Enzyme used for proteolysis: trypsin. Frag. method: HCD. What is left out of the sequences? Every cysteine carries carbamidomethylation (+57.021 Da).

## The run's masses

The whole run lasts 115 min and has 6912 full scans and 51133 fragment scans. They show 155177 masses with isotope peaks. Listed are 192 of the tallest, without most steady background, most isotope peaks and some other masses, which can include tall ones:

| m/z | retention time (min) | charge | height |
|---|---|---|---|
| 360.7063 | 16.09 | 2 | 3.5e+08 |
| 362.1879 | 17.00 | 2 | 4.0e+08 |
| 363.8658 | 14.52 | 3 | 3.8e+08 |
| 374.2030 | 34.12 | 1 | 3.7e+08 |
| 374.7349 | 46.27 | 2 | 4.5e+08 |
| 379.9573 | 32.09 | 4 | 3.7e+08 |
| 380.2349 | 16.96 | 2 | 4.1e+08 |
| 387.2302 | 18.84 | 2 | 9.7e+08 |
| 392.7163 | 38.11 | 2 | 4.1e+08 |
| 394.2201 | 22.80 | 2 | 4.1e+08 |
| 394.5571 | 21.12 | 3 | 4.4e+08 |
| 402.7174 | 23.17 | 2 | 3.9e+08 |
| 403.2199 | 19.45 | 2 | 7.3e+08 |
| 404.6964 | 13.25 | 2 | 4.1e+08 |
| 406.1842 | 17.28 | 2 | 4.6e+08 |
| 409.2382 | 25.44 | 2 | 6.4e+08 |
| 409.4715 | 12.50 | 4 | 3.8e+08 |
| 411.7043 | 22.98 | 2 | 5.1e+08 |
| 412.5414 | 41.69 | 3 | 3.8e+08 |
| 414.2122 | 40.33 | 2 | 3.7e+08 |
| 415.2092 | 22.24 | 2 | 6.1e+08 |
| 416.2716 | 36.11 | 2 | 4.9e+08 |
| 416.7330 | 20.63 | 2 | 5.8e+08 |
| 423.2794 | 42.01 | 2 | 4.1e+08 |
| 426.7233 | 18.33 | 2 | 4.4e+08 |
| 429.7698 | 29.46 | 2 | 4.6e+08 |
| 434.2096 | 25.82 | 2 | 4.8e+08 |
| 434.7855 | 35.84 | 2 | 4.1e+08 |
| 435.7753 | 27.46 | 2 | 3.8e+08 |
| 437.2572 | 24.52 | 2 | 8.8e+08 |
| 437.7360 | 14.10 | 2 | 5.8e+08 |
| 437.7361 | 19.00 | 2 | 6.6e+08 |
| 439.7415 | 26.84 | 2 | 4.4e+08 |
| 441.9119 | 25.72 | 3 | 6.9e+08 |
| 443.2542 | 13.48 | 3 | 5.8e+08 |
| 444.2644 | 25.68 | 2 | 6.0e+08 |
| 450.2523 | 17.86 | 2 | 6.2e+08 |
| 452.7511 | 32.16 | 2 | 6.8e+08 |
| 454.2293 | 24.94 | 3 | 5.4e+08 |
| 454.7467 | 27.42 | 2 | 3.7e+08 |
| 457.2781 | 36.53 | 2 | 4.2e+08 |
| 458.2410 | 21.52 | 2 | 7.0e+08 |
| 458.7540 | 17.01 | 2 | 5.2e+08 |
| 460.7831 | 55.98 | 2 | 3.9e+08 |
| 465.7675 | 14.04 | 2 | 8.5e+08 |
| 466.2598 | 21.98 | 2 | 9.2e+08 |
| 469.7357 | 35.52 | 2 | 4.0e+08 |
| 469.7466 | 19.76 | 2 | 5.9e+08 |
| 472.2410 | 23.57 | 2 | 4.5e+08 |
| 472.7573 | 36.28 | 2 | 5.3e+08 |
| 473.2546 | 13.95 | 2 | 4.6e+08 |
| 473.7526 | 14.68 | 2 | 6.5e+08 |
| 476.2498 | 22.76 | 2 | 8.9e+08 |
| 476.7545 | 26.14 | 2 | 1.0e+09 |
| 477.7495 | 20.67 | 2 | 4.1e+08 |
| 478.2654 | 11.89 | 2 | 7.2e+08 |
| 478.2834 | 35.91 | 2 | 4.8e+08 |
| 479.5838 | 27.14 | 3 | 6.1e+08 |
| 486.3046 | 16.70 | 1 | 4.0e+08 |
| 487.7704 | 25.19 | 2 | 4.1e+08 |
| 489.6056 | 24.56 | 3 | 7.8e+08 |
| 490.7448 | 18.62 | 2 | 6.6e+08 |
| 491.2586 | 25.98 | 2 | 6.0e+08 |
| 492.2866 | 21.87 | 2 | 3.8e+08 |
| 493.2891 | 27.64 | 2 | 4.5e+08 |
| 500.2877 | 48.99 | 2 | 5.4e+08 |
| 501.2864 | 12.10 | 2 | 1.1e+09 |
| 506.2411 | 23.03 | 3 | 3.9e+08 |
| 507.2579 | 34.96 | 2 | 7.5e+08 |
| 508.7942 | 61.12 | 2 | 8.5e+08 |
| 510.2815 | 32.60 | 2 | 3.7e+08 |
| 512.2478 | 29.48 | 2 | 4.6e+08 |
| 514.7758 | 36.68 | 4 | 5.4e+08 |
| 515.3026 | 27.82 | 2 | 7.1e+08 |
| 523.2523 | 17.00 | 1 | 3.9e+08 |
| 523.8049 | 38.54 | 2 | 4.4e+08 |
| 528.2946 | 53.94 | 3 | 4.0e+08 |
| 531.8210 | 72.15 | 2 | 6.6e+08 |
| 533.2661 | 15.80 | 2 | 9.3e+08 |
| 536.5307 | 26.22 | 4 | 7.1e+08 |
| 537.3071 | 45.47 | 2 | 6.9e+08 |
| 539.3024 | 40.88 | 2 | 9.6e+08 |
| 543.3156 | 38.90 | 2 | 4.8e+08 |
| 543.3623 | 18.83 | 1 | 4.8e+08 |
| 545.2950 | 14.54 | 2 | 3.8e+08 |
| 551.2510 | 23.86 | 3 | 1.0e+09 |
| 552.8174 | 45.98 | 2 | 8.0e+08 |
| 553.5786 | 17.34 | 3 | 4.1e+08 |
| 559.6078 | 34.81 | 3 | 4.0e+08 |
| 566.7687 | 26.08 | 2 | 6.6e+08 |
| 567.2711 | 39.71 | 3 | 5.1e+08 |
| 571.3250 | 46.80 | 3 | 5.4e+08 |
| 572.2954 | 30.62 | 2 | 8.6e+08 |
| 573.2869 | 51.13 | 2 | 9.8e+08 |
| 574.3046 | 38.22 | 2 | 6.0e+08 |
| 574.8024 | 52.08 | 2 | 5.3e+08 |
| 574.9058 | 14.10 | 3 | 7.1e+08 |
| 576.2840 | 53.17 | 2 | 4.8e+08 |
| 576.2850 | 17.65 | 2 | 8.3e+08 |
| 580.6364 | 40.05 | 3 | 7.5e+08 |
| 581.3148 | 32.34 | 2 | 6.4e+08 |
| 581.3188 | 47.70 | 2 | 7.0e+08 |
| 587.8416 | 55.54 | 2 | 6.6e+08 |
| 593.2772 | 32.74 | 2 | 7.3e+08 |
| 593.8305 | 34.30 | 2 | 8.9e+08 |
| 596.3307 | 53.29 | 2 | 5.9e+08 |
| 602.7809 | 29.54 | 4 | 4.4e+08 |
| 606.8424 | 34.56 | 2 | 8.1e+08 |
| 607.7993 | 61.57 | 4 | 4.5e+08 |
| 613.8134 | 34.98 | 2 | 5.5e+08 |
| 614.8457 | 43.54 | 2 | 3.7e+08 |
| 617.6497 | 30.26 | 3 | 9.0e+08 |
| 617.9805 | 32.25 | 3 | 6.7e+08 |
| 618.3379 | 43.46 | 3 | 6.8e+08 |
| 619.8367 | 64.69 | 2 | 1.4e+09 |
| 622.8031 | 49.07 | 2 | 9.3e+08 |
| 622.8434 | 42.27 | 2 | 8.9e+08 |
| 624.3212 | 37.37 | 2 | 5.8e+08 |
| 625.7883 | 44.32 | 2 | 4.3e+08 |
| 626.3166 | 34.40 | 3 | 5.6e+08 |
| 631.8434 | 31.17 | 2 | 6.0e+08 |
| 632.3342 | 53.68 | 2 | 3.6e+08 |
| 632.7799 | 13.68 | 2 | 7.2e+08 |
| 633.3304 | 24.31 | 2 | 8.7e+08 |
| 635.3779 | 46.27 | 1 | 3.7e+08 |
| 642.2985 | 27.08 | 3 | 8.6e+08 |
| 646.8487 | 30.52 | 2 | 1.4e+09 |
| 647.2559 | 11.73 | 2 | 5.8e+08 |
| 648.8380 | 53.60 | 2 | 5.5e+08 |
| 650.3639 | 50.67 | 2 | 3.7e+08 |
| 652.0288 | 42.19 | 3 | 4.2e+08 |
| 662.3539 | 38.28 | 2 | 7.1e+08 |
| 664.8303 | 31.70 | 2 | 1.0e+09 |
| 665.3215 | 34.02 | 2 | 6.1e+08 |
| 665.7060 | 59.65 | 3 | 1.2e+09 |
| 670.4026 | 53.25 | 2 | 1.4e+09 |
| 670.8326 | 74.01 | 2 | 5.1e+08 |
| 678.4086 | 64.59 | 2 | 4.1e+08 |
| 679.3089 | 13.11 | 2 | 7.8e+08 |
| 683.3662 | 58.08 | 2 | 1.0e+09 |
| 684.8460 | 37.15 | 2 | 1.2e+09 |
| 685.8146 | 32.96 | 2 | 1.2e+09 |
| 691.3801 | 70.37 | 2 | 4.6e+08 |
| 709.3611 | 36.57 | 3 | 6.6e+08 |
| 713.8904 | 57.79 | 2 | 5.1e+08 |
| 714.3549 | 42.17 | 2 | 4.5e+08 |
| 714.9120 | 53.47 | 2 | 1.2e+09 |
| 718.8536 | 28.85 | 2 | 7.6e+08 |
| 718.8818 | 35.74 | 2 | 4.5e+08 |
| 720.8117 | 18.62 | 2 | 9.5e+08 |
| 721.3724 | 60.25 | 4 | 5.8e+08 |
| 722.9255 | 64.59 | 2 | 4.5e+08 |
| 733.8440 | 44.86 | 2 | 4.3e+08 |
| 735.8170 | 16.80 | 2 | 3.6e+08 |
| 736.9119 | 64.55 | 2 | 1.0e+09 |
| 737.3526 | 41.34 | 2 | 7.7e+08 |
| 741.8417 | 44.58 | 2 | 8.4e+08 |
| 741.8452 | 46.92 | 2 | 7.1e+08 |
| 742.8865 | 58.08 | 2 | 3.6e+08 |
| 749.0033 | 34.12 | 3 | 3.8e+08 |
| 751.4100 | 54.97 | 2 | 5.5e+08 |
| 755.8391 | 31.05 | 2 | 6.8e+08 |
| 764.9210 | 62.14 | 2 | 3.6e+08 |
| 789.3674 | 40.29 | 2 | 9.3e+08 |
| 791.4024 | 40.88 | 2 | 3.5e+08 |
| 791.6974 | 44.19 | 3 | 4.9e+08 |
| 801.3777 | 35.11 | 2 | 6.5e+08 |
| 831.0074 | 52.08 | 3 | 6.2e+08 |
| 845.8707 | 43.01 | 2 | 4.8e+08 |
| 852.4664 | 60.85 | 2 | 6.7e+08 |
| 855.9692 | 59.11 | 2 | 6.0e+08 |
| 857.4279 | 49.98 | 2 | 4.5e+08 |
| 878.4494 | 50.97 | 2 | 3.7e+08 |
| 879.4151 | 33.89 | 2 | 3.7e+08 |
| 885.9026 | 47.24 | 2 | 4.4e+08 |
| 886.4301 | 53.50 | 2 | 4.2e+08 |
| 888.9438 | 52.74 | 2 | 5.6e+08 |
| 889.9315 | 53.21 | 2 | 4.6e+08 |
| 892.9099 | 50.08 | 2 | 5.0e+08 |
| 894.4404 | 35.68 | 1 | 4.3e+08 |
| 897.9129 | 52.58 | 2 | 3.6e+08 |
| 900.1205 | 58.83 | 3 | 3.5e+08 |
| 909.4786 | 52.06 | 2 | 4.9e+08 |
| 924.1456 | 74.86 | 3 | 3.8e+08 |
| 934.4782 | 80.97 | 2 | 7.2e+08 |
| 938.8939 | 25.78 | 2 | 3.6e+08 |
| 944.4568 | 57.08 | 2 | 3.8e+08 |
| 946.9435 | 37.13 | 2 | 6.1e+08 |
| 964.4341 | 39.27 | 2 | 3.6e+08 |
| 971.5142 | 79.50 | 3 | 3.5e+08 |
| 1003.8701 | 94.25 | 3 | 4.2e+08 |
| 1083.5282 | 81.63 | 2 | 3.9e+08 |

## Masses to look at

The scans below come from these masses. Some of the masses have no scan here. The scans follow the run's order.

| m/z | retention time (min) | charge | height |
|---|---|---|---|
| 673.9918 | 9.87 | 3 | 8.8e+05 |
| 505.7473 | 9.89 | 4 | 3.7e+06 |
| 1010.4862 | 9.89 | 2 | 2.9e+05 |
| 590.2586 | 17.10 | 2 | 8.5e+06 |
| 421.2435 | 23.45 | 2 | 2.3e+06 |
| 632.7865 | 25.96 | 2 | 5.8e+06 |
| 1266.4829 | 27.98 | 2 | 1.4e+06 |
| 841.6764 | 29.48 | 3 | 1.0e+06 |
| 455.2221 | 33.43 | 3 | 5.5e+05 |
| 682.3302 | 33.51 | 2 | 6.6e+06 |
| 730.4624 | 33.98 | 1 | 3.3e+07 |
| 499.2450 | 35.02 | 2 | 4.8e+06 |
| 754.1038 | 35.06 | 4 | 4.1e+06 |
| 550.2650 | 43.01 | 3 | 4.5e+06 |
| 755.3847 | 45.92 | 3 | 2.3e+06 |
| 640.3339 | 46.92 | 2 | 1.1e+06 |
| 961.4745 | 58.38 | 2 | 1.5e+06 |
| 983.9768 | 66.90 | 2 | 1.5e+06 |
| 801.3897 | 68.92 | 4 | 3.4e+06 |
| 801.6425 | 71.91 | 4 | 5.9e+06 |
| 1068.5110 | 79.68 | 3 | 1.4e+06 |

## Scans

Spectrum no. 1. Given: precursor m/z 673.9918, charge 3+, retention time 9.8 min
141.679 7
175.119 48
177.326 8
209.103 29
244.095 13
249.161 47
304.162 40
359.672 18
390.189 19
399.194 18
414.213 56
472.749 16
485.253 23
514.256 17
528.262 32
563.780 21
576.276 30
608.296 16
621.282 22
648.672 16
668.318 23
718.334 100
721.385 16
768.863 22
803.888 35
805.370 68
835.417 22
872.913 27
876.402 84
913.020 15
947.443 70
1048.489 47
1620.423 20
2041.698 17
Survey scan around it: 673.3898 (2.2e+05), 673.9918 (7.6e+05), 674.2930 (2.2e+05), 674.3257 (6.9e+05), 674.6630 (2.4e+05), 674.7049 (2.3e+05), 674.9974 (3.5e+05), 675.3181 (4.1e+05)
Match: IYHAHVNHTAASPSTEER
Match confidence: near certain, 99%
Close rivals: nothing close
Assigned peaks: y1 (175.119); y2 (304.162); y5 (621.282); y6 (718.334); y6++ (359.672); y7 (805.370); y8 (876.402); y9 (947.443); y10 (1048.489); y15++ (803.888); b3 (414.213); b4 (485.253); b6 (721.385); b7 (835.417); b11++ (608.296); b9-H2O++ (528.262); b10-H2O++ (563.780); a2 (249.161); parent-NH3+++ (668.318); int(HA) (209.103)

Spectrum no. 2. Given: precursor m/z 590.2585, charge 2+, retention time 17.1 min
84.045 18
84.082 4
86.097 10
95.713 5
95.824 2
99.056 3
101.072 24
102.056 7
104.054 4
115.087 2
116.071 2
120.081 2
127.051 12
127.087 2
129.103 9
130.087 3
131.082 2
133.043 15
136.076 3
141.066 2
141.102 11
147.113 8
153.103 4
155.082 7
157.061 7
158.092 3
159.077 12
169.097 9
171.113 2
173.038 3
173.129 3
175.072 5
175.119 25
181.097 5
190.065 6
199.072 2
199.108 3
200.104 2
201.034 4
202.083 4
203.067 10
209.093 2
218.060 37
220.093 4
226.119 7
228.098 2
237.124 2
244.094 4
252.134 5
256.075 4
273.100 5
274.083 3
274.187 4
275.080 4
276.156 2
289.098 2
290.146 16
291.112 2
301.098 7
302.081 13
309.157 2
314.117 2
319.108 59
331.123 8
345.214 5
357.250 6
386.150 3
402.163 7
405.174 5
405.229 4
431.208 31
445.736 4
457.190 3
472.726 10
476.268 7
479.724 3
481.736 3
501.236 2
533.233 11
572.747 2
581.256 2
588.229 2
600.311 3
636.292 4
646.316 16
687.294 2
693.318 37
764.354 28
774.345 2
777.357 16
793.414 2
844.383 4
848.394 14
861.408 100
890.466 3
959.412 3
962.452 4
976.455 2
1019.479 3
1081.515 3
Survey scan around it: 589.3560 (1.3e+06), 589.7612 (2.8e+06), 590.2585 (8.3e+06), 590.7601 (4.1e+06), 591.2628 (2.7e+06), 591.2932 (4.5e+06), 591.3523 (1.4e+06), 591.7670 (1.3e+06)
Match: CGTPAGCAMVR
Match confidence: near certain, 99%
Close rivals: nothing close
Assigned peaks: y1 (175.119); y2 (274.187); y3 (405.229); y4 (476.268); y5 (636.292); y6 (693.318); y7 (764.354); y8 (861.408); y8++ (431.208); y9 (962.452); y9++ (481.736); y10 (1019.479); b2 (218.060); b3 (319.108); y1-NH3 (158.092); y8-NH3 (844.383); y9-H2O++ (472.726); y10-H2O++ (501.236); b3-H2O (301.098); a1 (133.043); a2 (190.065); a3 (291.112); parent-H2O++ (581.256); int(GT-CO) (131.082); int(GT-H2O) (141.066); int(PA-CO) (141.102); int(GT) (159.077); int(PA) (169.097); int(TP-CO) (171.113); int(TP-H2O) (181.097); int(TP) (199.108); int(PAG) (226.119); int(AGC) (289.098); int(PAGC) (386.150); int(PAGCA) (457.190); int(PAGCAM) (588.229); Imm-M (104.054)

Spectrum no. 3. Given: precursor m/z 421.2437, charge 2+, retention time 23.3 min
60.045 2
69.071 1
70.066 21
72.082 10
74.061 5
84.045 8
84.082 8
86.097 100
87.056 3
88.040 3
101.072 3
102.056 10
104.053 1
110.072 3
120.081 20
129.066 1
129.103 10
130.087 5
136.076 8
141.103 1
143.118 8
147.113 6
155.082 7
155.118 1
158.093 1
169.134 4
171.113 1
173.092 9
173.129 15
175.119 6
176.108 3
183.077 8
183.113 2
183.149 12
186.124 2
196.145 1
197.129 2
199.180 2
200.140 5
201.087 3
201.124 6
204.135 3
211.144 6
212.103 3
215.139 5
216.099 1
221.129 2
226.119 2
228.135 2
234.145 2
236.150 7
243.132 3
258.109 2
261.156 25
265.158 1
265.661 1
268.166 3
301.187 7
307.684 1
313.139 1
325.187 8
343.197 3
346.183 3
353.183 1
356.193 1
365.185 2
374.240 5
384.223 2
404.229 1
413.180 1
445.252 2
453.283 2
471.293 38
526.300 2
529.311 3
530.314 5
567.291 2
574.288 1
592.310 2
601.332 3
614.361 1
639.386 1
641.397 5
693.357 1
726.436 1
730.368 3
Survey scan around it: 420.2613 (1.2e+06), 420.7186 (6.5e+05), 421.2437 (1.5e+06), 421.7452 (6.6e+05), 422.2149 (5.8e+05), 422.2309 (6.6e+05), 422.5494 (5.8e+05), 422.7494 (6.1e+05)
Match: EAGLPIGGK
Match confidence: near certain, 99%
Close rivals: nothing close
Assigned peaks: y1 (147.113); y2 (204.135); y3 (261.156); y4 (374.240); y5 (471.293); y5++ (236.150); y7 (641.397); b2 (201.087); b3 (258.109); y1-H2O (129.103); y1-NH3 (130.087); y2-H2O (186.124); b2-H2O (183.077); b4-H2O (353.183); a1 (102.056); a2 (173.092); int(AG-CO) (101.072); int(AG) (129.066); int(GL-CO) (143.118); int(GL) (171.113); int(LP-CO) (183.149); int(LP) (211.144); int(IGG) (228.135); int(GLP) (268.166); int(PIGG) (325.187); Imm-P (70.066); Imm-E-H2O (84.045); Imm-K-NH3 (84.082); Imm-L/I (86.097)

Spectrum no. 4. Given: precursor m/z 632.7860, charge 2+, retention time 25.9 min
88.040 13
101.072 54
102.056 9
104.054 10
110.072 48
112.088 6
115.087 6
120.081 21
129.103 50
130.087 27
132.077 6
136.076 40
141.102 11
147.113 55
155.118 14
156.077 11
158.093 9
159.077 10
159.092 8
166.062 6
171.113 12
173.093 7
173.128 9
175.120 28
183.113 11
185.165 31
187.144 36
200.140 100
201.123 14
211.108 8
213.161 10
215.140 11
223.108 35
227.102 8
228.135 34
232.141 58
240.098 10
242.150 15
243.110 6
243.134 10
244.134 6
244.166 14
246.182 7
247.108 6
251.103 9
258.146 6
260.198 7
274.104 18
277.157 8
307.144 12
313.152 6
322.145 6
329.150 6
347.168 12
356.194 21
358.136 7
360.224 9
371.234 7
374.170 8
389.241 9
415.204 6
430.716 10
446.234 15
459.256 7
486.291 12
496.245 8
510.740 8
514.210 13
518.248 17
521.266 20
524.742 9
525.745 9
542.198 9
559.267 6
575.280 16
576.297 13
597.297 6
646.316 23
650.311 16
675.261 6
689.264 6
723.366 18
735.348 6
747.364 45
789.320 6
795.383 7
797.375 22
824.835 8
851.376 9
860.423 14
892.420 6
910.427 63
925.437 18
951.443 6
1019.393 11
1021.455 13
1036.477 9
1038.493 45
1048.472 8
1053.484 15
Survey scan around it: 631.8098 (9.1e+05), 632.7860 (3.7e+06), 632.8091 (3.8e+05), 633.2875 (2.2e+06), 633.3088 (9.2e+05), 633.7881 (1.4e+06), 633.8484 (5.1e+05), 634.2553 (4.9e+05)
Match: TGDMHFTDNVK
Match confidence: near certain, 99%
Close rivals: nothing close
Assigned peaks: y1 (147.113); y2 (246.182); y3 (360.224); y5 (576.297); y6 (723.366); y7 (860.423); y7++ (430.716); y8++ (496.245); b2 (159.077); b3 (274.104); b5 (542.198); b6 (689.264); b9 (1019.393); y1-H2O (129.103); y1-NH3 (130.087); y5-NH3 (559.267); a5 (514.210); Imm-D (88.040); Imm-M (104.054); Imm-H (110.072); Imm-F (120.081)

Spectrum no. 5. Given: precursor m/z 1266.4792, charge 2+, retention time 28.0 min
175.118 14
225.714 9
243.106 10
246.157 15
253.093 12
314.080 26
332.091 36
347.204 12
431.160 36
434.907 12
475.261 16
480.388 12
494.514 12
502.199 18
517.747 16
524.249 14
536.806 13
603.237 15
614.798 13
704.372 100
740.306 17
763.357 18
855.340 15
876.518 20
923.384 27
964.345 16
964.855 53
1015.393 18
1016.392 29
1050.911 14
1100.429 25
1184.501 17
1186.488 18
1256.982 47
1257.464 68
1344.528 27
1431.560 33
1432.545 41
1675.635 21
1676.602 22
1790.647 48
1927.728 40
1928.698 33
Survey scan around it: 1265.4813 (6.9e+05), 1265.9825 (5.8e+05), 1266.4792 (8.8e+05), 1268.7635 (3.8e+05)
Match: no confident match

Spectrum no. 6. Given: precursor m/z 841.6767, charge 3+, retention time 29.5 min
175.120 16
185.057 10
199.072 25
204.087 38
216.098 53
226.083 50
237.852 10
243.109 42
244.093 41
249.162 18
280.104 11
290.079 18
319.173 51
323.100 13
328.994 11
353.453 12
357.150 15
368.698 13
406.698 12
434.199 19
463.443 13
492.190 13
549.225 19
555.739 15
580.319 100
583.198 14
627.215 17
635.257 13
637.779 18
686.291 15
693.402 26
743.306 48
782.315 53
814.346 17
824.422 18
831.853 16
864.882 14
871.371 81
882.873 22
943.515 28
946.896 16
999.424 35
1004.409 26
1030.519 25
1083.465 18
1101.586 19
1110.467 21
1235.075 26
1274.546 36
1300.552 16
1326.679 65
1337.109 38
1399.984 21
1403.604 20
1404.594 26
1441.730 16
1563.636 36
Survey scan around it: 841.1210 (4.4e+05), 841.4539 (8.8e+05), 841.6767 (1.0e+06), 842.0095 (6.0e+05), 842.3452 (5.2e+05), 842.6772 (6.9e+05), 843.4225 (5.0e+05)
Match: NENGTDETVCEFQQGAGHDDGSR
Match confidence: near certain, 99%
Close rivals: nothing close
Assigned peaks: y1 (175.120); y3 (319.173); y4 (434.199); y5 (549.225); y6 (686.291); y7 (743.306); y8 (814.346); y9 (871.371); y10 (999.424); y12 (1274.546); y12++ (637.779); y13 (1403.604); y14 (1563.636); y14++ (782.315); y15++ (831.853); y17++ (946.896); y18++ (1004.409); b2 (244.093); y11-NH3 (1110.467); y11-NH3++ (555.739); b2-H2O (226.083); a2 (216.098); int(CE) (290.079)

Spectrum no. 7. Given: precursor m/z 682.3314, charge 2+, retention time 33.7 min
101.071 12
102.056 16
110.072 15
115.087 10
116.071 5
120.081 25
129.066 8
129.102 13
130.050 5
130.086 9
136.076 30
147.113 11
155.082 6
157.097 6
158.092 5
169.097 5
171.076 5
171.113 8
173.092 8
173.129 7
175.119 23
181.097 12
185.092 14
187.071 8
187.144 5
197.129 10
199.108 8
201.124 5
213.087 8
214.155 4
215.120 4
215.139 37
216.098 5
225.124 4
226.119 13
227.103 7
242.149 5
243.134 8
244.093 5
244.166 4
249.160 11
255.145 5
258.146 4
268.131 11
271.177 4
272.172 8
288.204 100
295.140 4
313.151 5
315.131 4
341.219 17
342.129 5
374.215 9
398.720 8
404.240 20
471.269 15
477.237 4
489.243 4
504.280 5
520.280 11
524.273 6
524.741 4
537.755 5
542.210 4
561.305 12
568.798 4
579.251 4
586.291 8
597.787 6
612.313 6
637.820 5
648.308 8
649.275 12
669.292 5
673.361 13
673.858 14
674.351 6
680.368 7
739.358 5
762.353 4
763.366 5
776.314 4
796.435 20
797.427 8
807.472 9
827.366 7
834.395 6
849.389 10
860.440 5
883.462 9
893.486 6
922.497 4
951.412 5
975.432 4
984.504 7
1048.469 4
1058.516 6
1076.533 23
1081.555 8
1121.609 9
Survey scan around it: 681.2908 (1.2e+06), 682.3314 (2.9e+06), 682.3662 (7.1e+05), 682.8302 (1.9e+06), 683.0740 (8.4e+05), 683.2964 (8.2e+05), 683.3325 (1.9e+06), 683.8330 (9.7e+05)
Match: DPEEAASSVHPPK
Match confidence: very likely, 85%
Close rivals: another sequence or form [long shot, 15%]
Assigned peaks: y1 (147.113); y2 (244.166); y3 (341.219); y9 (893.486); b2 (213.087); b3 (342.129); b5 (542.210); y1-H2O (129.102); y1-NH3 (130.086); a2 (185.092); Imm-E (102.056); Imm-H (110.072)

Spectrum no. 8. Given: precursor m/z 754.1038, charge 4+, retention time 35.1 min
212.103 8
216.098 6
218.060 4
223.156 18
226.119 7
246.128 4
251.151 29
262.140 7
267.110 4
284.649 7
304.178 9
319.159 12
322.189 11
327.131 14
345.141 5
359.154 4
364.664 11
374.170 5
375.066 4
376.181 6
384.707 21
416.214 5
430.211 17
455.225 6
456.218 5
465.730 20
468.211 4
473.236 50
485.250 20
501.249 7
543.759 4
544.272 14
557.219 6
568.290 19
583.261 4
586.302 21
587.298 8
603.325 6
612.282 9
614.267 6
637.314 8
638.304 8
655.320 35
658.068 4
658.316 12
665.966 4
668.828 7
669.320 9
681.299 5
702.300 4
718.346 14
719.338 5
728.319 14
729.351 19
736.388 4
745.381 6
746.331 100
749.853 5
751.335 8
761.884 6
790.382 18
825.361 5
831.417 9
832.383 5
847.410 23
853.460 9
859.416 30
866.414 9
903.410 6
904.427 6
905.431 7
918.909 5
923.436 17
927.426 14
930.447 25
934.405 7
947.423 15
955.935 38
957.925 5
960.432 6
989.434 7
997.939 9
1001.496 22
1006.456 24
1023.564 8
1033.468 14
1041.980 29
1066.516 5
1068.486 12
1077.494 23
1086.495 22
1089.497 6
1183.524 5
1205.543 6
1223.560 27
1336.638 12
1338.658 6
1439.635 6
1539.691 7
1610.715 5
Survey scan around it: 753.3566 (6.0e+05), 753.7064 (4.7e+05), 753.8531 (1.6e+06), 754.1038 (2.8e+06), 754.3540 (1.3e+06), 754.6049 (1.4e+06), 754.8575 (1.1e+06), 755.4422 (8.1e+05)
Match: HLAYTCIAATGCNGSVLHYGHANAPNDK picked at isotope +1
Match confidence: near certain, 99%
Close rivals: nothing close
Assigned peaks: y2 (262.140); y3 (376.181); y4 (473.236); y5 (544.272); y6 (658.316); y7 (729.351); y8 (866.414); y9 (923.436); y10 (1086.495); y10++ (543.759); y11 (1223.560); y11++ (612.282); y12 (1336.638); y12++ (668.828); y14++ (761.884); y15++ (790.382); y16++ (847.410); y17++ (927.426); y18++ (955.935); y19++ (1006.456); y20++ (1041.980); y21++ (1077.494); b2 (251.151); b3 (322.189); b4 (485.250); b5 (586.302); b6 (746.331); b7 (859.416); b7++ (430.211); b8 (930.447); b8++ (465.730); b9 (1001.496); b9++ (501.249); y3-NH3 (359.154); y4-H2O (455.225); y9-H2O (905.431); y10-H2O (1068.486); y11-H2O (1205.543); y17-NH3++ (918.909); y18-NH3++ (947.423); y19-NH3++ (997.939); y20-NH3++ (1033.468); b3-H2O (304.178); b5-H2O (568.290); b5-H2O++ (284.649); b6-H2O (728.319); b6-H2O++ (364.664); a2 (223.156); a7 (831.417); int(PN) (212.103); int(GC) (218.060); int(PND) (327.131)

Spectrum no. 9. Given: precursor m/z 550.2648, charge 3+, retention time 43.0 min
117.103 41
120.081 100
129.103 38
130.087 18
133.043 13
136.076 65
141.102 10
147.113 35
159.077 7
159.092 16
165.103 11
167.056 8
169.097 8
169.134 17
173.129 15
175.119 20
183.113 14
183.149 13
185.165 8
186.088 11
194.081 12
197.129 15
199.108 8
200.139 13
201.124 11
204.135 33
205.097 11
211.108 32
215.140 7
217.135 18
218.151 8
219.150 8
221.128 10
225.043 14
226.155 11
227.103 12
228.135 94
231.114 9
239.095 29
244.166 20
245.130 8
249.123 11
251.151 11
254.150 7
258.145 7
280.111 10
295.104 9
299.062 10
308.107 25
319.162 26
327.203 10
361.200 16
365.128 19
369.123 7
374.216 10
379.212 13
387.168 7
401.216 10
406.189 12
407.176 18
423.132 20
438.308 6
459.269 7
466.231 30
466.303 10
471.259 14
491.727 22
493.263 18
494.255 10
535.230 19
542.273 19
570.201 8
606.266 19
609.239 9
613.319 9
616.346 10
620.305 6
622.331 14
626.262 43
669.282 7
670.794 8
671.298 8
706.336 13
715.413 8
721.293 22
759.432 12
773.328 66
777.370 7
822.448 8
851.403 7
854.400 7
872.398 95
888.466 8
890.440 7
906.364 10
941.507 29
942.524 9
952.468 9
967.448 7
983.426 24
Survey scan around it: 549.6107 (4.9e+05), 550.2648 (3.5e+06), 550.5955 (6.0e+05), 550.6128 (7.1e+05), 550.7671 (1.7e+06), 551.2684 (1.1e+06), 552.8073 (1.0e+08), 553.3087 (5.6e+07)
Match: HLQYANACNFWPK
Match confidence: near certain, 99%
Close rivals: nothing close
Assigned peaks: y1 (147.113); y2 (244.166); y6 (851.403); b2 (251.151); b3 (379.212); b4 (542.273); b5 (613.319); y1-H2O (129.103); y1-NH3 (130.087); y2-H2O (226.155); b3-H2O (361.200); Imm-F (120.081); Imm-C(cam) (133.043); Imm-Y (136.076); Imm-W (159.092)

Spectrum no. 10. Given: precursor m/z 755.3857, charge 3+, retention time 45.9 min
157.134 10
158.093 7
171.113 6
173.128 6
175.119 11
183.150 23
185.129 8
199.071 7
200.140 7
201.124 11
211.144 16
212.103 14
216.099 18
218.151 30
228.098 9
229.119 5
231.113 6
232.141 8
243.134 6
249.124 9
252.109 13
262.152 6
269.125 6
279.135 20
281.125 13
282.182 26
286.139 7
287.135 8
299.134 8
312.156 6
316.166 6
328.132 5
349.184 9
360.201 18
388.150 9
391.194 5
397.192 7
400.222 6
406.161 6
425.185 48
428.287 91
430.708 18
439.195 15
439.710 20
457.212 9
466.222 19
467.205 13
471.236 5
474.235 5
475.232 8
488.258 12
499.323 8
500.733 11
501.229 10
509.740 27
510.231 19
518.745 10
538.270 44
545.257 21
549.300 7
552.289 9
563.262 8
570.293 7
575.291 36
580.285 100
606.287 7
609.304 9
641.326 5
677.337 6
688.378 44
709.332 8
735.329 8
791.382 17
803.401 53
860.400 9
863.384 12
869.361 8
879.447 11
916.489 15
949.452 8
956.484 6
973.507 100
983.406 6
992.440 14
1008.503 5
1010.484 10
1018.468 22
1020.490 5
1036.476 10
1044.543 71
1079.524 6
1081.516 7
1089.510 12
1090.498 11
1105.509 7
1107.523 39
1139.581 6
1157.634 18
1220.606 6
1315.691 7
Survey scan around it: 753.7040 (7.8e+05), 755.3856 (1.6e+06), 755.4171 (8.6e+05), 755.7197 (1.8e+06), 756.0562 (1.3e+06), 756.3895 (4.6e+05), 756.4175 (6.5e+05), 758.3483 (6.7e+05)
Match: HNTNLPNSASAIAGIDLSQGAGR
Match confidence: near certain, 99%
Close rivals: nothing close
Assigned peaks: y1 (175.119); y2 (232.141); y4 (360.201); y5 (488.258); y6 (575.291); y7 (688.378); y8 (803.401); y9 (916.489); y10 (973.507); y11 (1044.543); y12 (1157.634); y14 (1315.691); b2 (252.109); b4 (467.205); b5 (580.285); b6 (677.337); b7 (791.382); b8++ (439.710); b9 (949.452); b9++ (475.232); b10 (1036.476); b10++ (518.745); b11 (1107.523); b12 (1220.606); y1-NH3 (158.093); y5-NH3 (471.236); b5-NH3 (563.262); b8-H2O (860.400); b8-H2O++ (430.708); b9-H2O++ (466.222); b10-H2O (1018.468); b10-H2O++ (509.740); b10-NH3++ (510.231); b11-H2O (1089.510); b11-NH3 (1090.498); b11-H2O++ (545.257); b21-NH3++ (1008.503); a5 (552.289); a11 (1079.524); int(AI-CO) (157.134); int(GI) (171.113); int(LS-CO) (173.128); int(LP-CO) (183.150); int(AI) (185.129); int(LS) (201.124); int(LP) (211.144); int(PN) (212.103); int(NT) (216.099); int(ID) (229.119); int(PNS-H2O) (281.125); int(GID) (286.139); int(PNS) (299.134)

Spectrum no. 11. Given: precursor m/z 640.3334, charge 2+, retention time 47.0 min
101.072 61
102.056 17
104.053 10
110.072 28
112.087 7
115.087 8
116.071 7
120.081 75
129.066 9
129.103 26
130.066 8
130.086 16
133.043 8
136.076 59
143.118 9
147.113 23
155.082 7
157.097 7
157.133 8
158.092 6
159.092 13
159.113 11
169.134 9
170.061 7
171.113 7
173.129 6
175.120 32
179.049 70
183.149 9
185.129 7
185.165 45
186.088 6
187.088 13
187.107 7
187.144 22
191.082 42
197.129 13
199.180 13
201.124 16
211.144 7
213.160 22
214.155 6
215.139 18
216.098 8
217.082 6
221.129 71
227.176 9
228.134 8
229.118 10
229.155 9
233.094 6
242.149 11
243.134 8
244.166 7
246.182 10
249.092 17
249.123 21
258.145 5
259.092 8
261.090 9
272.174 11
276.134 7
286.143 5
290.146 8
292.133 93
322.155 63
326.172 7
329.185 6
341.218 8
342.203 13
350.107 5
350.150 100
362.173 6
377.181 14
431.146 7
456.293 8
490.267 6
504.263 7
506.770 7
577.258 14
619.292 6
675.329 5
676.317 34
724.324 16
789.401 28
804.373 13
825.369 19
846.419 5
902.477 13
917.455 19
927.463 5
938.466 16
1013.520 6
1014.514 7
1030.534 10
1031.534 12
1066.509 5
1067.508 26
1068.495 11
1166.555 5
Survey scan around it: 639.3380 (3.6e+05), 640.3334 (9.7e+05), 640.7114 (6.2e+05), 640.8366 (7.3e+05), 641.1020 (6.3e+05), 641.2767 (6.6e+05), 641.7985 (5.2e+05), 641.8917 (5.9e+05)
Match: LVELTFGTEDR
Match confidence: near certain, 99%
Close rivals: nothing close
Assigned peaks: y1 (175.120); y2 (290.146); y5 (577.258); y6 (724.324); y7 (825.369); y8 (938.466); y9 (1067.508); y10 (1166.555); b2 (213.160); b3 (342.203); y1-NH3 (158.092); a2 (185.165); Imm-E (102.056); Imm-R-NH3 (112.087); Imm-F (120.081)

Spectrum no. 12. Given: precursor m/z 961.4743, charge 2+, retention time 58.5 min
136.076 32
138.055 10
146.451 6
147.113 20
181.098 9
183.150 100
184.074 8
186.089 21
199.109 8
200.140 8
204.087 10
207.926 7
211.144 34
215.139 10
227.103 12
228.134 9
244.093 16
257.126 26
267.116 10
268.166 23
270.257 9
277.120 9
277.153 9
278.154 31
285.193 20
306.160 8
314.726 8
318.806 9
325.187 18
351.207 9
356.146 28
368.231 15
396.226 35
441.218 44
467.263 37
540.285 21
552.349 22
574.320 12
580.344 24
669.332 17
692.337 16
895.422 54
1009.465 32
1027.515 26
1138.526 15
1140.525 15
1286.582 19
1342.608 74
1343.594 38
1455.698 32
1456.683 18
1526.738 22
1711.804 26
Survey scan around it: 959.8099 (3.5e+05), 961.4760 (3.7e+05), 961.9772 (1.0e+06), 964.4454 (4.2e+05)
Match: PIGQALGFENPEEVYMK
Match confidence: near certain, 99%
Close rivals: nothing close
Assigned peaks: y1 (147.113); y2 (278.154); y3 (441.218); y4 (540.285); y5 (669.332); y7 (895.422); y8 (1009.465); y9 (1138.526); y11 (1342.608); y12 (1455.698); y13 (1526.738); y15 (1711.804); b2 (211.144); b3 (268.166); b4 (396.226); b5 (467.263); b6 (580.344); b10 (1027.515); a2 (183.150); a4 (368.231); a6 (552.349); int(GQ) (186.089); int(PE-CO) (199.109); int(PE) (227.103); int(EN) (244.093); int(GQA) (257.126); int(FE) (277.120); int(PEE) (356.146); Imm-Y (136.076)

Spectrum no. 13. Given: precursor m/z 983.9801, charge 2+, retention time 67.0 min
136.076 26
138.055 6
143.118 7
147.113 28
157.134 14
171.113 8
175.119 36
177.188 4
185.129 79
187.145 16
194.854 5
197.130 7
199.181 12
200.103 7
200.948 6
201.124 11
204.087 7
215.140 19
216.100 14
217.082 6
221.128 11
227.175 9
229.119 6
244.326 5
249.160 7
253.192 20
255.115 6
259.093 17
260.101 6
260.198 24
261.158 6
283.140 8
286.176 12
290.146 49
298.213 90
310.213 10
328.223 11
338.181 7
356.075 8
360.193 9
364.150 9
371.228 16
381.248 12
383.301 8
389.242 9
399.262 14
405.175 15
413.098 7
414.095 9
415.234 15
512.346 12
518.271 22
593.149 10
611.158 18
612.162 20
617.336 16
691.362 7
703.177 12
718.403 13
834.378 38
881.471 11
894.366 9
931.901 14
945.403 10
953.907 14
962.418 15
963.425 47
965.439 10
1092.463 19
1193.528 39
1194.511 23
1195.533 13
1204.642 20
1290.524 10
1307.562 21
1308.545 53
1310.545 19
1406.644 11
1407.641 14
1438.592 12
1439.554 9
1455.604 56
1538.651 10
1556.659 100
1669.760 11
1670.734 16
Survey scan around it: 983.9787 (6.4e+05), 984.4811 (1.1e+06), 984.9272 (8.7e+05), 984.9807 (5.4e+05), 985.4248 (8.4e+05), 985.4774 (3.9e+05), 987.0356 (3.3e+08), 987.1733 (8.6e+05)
Match: LALITFDTEEGCVLDDR
Match confidence: near certain, 99%
Close rivals: nothing close
Assigned peaks: y1 (175.119); y2 (290.146); y3 (405.175); y5 (617.336); y7 (834.378); y8 (963.425); y9 (1092.463); y10 (1193.528); y11 (1308.545); y12 (1455.604); y13 (1556.659); y14 (1669.760); b2 (185.129); b3 (298.213); b5 (512.346); y8-H2O (945.403); y11-H2O (1290.524); y12-NH3 (1438.592); y13-H2O (1538.651); a2 (157.134); int(IT-CO) (187.145); int(IT-H2O) (197.130); int(LI-CO) (199.181); int(LD-CO) (201.124); int(IT) (215.140); int(DT) (217.082); int(LI) (227.175); int(LD) (229.119); int(EE) (259.093); int(LIT-H2O) (310.213); int(LIT) (328.223); int(TFD) (364.150); int(ALIT) (399.262)

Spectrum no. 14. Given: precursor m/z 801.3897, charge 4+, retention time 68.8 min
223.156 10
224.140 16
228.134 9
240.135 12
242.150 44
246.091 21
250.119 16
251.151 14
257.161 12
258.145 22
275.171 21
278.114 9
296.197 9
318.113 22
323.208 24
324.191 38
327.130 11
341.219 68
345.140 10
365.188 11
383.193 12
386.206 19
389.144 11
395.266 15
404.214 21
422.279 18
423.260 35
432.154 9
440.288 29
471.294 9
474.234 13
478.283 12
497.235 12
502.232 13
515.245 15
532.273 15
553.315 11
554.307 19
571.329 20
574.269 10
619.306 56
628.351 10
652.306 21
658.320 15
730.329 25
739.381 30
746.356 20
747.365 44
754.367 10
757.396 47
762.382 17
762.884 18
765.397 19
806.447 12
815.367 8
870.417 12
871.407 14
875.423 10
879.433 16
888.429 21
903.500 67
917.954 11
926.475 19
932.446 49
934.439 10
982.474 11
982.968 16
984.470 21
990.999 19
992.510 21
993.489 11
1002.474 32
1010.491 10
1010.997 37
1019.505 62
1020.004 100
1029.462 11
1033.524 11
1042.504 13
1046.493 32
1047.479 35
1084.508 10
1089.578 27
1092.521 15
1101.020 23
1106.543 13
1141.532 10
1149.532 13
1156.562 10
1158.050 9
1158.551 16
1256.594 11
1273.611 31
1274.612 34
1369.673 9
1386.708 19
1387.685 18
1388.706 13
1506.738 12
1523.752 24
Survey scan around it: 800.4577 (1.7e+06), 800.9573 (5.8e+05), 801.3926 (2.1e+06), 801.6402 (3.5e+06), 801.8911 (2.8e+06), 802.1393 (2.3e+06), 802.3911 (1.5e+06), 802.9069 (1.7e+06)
Match: QLVVMGEMNYGENTIHININGQQSQEQK
Match confidence: near certain, 99%
Close rivals: nothing close
Assigned peaks: y2 (275.171); y3 (404.214); y4 (532.273); y5 (619.306); y6 (747.365); y7 (875.423); y8 (932.446); y9 (1046.493); y11 (1273.611); y12 (1386.708); y13 (1523.752); y13++ (762.382); y16++ (926.475); y17++ (990.999); y18++ (1019.505); y19++ (1101.020); y20++ (1158.050); b2 (242.150); b3 (341.219); b4 (440.288); b5 (571.329); b6 (628.351); b7 (757.396); b8 (888.429); b9 (1002.474); y2-H2O (257.161); y2-NH3 (258.145); y3-H2O (386.206); y4-NH3 (515.245); y6-NH3 (730.329); y9-NH3 (1029.462); y11-NH3 (1256.594); y12-NH3 (1369.673); y13-NH3 (1506.738); y16-NH3++ (917.954); y17-NH3++ (982.474); y18-H2O++ (1010.491); y18-NH3++ (1010.997); y19-NH3++ (1092.521); y20-NH3++ (1149.532); b2-H2O (224.140); b3-H2O (323.208); b3-NH3 (324.191); b4-H2O (422.279); b4-NH3 (423.260); b5-H2O (553.315); b5-NH3 (554.307); b7-H2O (739.381); b8-H2O (870.417); b8-NH3 (871.407); b9-H2O (984.470); int(IH-CO) (223.156); int(IN) (228.134); int(MN) (246.091); int(NY-CO) (250.119); int(IH) (251.151); int(NY) (278.114); int(MGE) (318.113); int(ENT-H2O) (327.130); int(ENT) (345.140); int(GEMN) (432.154); y13++ M+1 (762.884); y17-NH3++ M+1 (982.968); y18++ M+1 (1020.004); y20++ M+1 (1158.551); y11 M+1 (1274.612)

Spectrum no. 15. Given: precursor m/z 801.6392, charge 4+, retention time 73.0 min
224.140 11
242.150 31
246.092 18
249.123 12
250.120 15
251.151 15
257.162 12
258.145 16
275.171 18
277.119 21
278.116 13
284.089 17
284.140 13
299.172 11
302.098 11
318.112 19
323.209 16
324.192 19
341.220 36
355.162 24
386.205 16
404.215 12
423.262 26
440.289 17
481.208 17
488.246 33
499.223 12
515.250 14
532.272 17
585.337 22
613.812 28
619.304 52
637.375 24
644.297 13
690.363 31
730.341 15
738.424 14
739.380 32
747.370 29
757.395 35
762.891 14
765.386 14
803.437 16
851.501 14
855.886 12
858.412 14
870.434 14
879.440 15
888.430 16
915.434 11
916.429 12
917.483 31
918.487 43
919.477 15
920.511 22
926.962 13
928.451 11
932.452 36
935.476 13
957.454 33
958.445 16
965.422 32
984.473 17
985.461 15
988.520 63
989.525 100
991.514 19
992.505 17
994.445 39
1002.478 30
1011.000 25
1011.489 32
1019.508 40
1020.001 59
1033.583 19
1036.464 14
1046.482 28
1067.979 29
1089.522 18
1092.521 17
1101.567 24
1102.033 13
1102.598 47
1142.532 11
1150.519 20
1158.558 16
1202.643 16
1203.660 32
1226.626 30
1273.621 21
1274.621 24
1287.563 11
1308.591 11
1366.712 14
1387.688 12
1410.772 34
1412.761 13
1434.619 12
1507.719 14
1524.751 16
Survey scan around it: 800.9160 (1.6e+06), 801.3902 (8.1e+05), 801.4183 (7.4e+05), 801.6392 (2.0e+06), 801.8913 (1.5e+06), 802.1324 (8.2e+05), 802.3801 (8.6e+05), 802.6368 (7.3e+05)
Relative to scan 14, this peptide measures about 1.00 Da heavier. Shared peaks include scan 14's b9, y2, y3, y4, y5, y6, y8 and y9. Shifted by that mass, divided by the ion's charge: scan 14's y11 to 1274.621, y12 to 1387.688, y13 to 1524.751, y16++ to 926.962, y18++ to 1020.001.
Match: QLVVMGEMNYGENTIHIN(deam)INGQQSQEQK
Match confidence: toss-up, 60%
Close rivals: QLVVMGEMNYGENTIHININ(deam)GQQSQEQK [long shot, 25%]; QLVVMGEMNYGENTIHININGQQSQEQK picked at isotope +1 [long shot, 5%]
Assigned peaks, taking the likeliest candidate: y2 (275.171); y3 (404.215); y4 (532.272); y5 (619.304); y6 (747.370); y8 (932.452); y9 (1046.482); y11 (1274.621); y12 (1387.688); y13 (1524.751); y16++ (926.962); y18++ (1020.001); y20++ (1158.558); b2 (242.150); b3 (341.220); b4 (440.289); b7 (757.395); b8 (888.430); b9 (1002.478); y2-H2O (257.162); y2-NH3 (258.145); y3-H2O (386.205); y4-NH3 (515.250); y6-NH3 (730.341); y8-NH3 (915.434); y10-NH3 (1142.532); y13-NH3 (1507.719); y18-H2O++ (1011.000); y18-NH3++ (1011.489); y19-H2O++ (1092.521); y23-NH3++ (1308.591); b2-H2O (224.140); b3-H2O (323.209); b3-NH3 (324.192); b4-NH3 (423.262); b7-H2O (739.380); b8-H2O (870.434); b9-H2O (984.473); b9-NH3 (985.461); int(MGE) (318.112)

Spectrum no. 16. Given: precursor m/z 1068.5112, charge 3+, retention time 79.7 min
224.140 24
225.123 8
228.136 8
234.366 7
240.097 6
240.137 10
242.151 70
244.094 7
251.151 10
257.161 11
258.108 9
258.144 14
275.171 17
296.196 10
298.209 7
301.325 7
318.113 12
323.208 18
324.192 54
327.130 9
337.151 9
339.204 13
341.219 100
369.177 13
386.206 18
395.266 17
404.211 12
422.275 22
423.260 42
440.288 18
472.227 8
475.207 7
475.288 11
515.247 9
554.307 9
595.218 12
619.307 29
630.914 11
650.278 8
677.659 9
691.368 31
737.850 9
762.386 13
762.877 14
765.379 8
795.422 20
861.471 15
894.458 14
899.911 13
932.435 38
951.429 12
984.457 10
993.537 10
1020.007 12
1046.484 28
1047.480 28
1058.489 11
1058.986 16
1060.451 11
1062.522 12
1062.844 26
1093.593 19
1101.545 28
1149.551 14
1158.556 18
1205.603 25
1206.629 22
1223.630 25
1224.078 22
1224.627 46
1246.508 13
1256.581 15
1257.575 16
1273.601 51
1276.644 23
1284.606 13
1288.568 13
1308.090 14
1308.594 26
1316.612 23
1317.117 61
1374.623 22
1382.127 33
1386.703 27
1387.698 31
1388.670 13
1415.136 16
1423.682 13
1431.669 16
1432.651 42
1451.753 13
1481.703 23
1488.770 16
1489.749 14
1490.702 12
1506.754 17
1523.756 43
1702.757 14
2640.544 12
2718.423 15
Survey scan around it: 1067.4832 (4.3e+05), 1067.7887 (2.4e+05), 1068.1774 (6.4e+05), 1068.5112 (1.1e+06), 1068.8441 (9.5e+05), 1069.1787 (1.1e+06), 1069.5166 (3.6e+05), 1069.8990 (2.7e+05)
Compared with scan 14, the neutral mass is about 0.98 Da heavier. Shared peaks include scan 14's y3, y5, y8, y9, y11, y12, y13 and y13++. Moved by the same mass, divided by the ion's charge: scan 14's y18++ to 1020.007, y20++ to 1158.556.
Match: QLVVMGEMNYGEN(deam)TIHININGQQSQEQK
Match confidence: very likely, 90%
Close rivals: nothing close
Assigned peaks: y2 (275.171); y3 (404.211); y5 (619.307); y8 (932.435); y9 (1046.484); y11 (1273.601); y12 (1386.703); y13 (1523.756); y13++ (762.386); y18++ (1020.007); y19++ (1101.545); y20++ (1158.556); y21++ (1224.078); y22++ (1288.568); y23++ (1317.117); y26++ (1481.703); b2 (242.151); b3 (341.219); b4 (440.288); y2-H2O (257.161); y2-NH3 (258.144); y3-H2O (386.206); y4-NH3 (515.247); y11-NH3 (1256.581); y13-NH3 (1506.754); y20-H2O++ (1149.551); y23-H2O++ (1308.090); y23-NH3++ (1308.594); b2-H2O (224.140); b2-NH3 (225.123); b3-H2O (323.208); b3-NH3 (324.192); b4-H2O (422.275); b4-NH3 (423.260); b5-NH3 (554.307); b9-H2O (984.457); b23-NH3++ (1284.606); parent-H2O+++ (1062.522); parent-NH3+++ (1062.844); int(IN) (228.136); int(QE-H2O) (240.097); int(IH) (251.151); int(QE) (258.108); int(MGE) (318.113); y9 M+1 (1047.480); y11-NH3 M+1 (1257.575); y12 M+1 (1387.698)

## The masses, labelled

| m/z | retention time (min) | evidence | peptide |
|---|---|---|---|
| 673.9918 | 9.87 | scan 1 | IYHAHVNHTAASPSTEER |
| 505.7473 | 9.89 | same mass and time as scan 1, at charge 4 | IYHAHVNHTAASPSTEER |
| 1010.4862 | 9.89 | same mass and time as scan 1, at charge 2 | IYHAHVNHTAASPSTEER |
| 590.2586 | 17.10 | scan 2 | CGTPAGCAMVR |
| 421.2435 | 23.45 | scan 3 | EAGLPIGGK |
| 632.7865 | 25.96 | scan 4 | TGDMHFTDNVK |
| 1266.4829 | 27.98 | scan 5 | unknown |
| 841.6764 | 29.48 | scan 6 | NENGTDETVCEFQQGAGHDDGSR |
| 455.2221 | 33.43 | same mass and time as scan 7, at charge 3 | DPEEAASSVHPPK |
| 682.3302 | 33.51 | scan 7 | DPEEAASSVHPPK |
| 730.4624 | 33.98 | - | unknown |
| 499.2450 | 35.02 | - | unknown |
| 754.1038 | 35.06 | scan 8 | HLAYTCIAATGCNGSVLHYGHANAPNDK picked at isotope +1 |
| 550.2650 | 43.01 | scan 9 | HLQYANACNFWPK |
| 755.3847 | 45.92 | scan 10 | HNTNLPNSASAIAGIDLSQGAGR |
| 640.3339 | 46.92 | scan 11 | LVELTFGTEDR |
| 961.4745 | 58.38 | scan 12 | PIGQALGFENPEEVYMK |
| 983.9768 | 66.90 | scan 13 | LALITFDTEEGCVLDDR |
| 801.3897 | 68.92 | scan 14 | QLVVMGEMNYGENTIHININGQQSQEQK |
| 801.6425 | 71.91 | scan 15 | QLVVMGEMNYGENTIHIN(deam)INGQQSQEQK (modification uncertain) |
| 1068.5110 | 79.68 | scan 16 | QLVVMGEMNYGEN(deam)TIHININGQQSQEQK |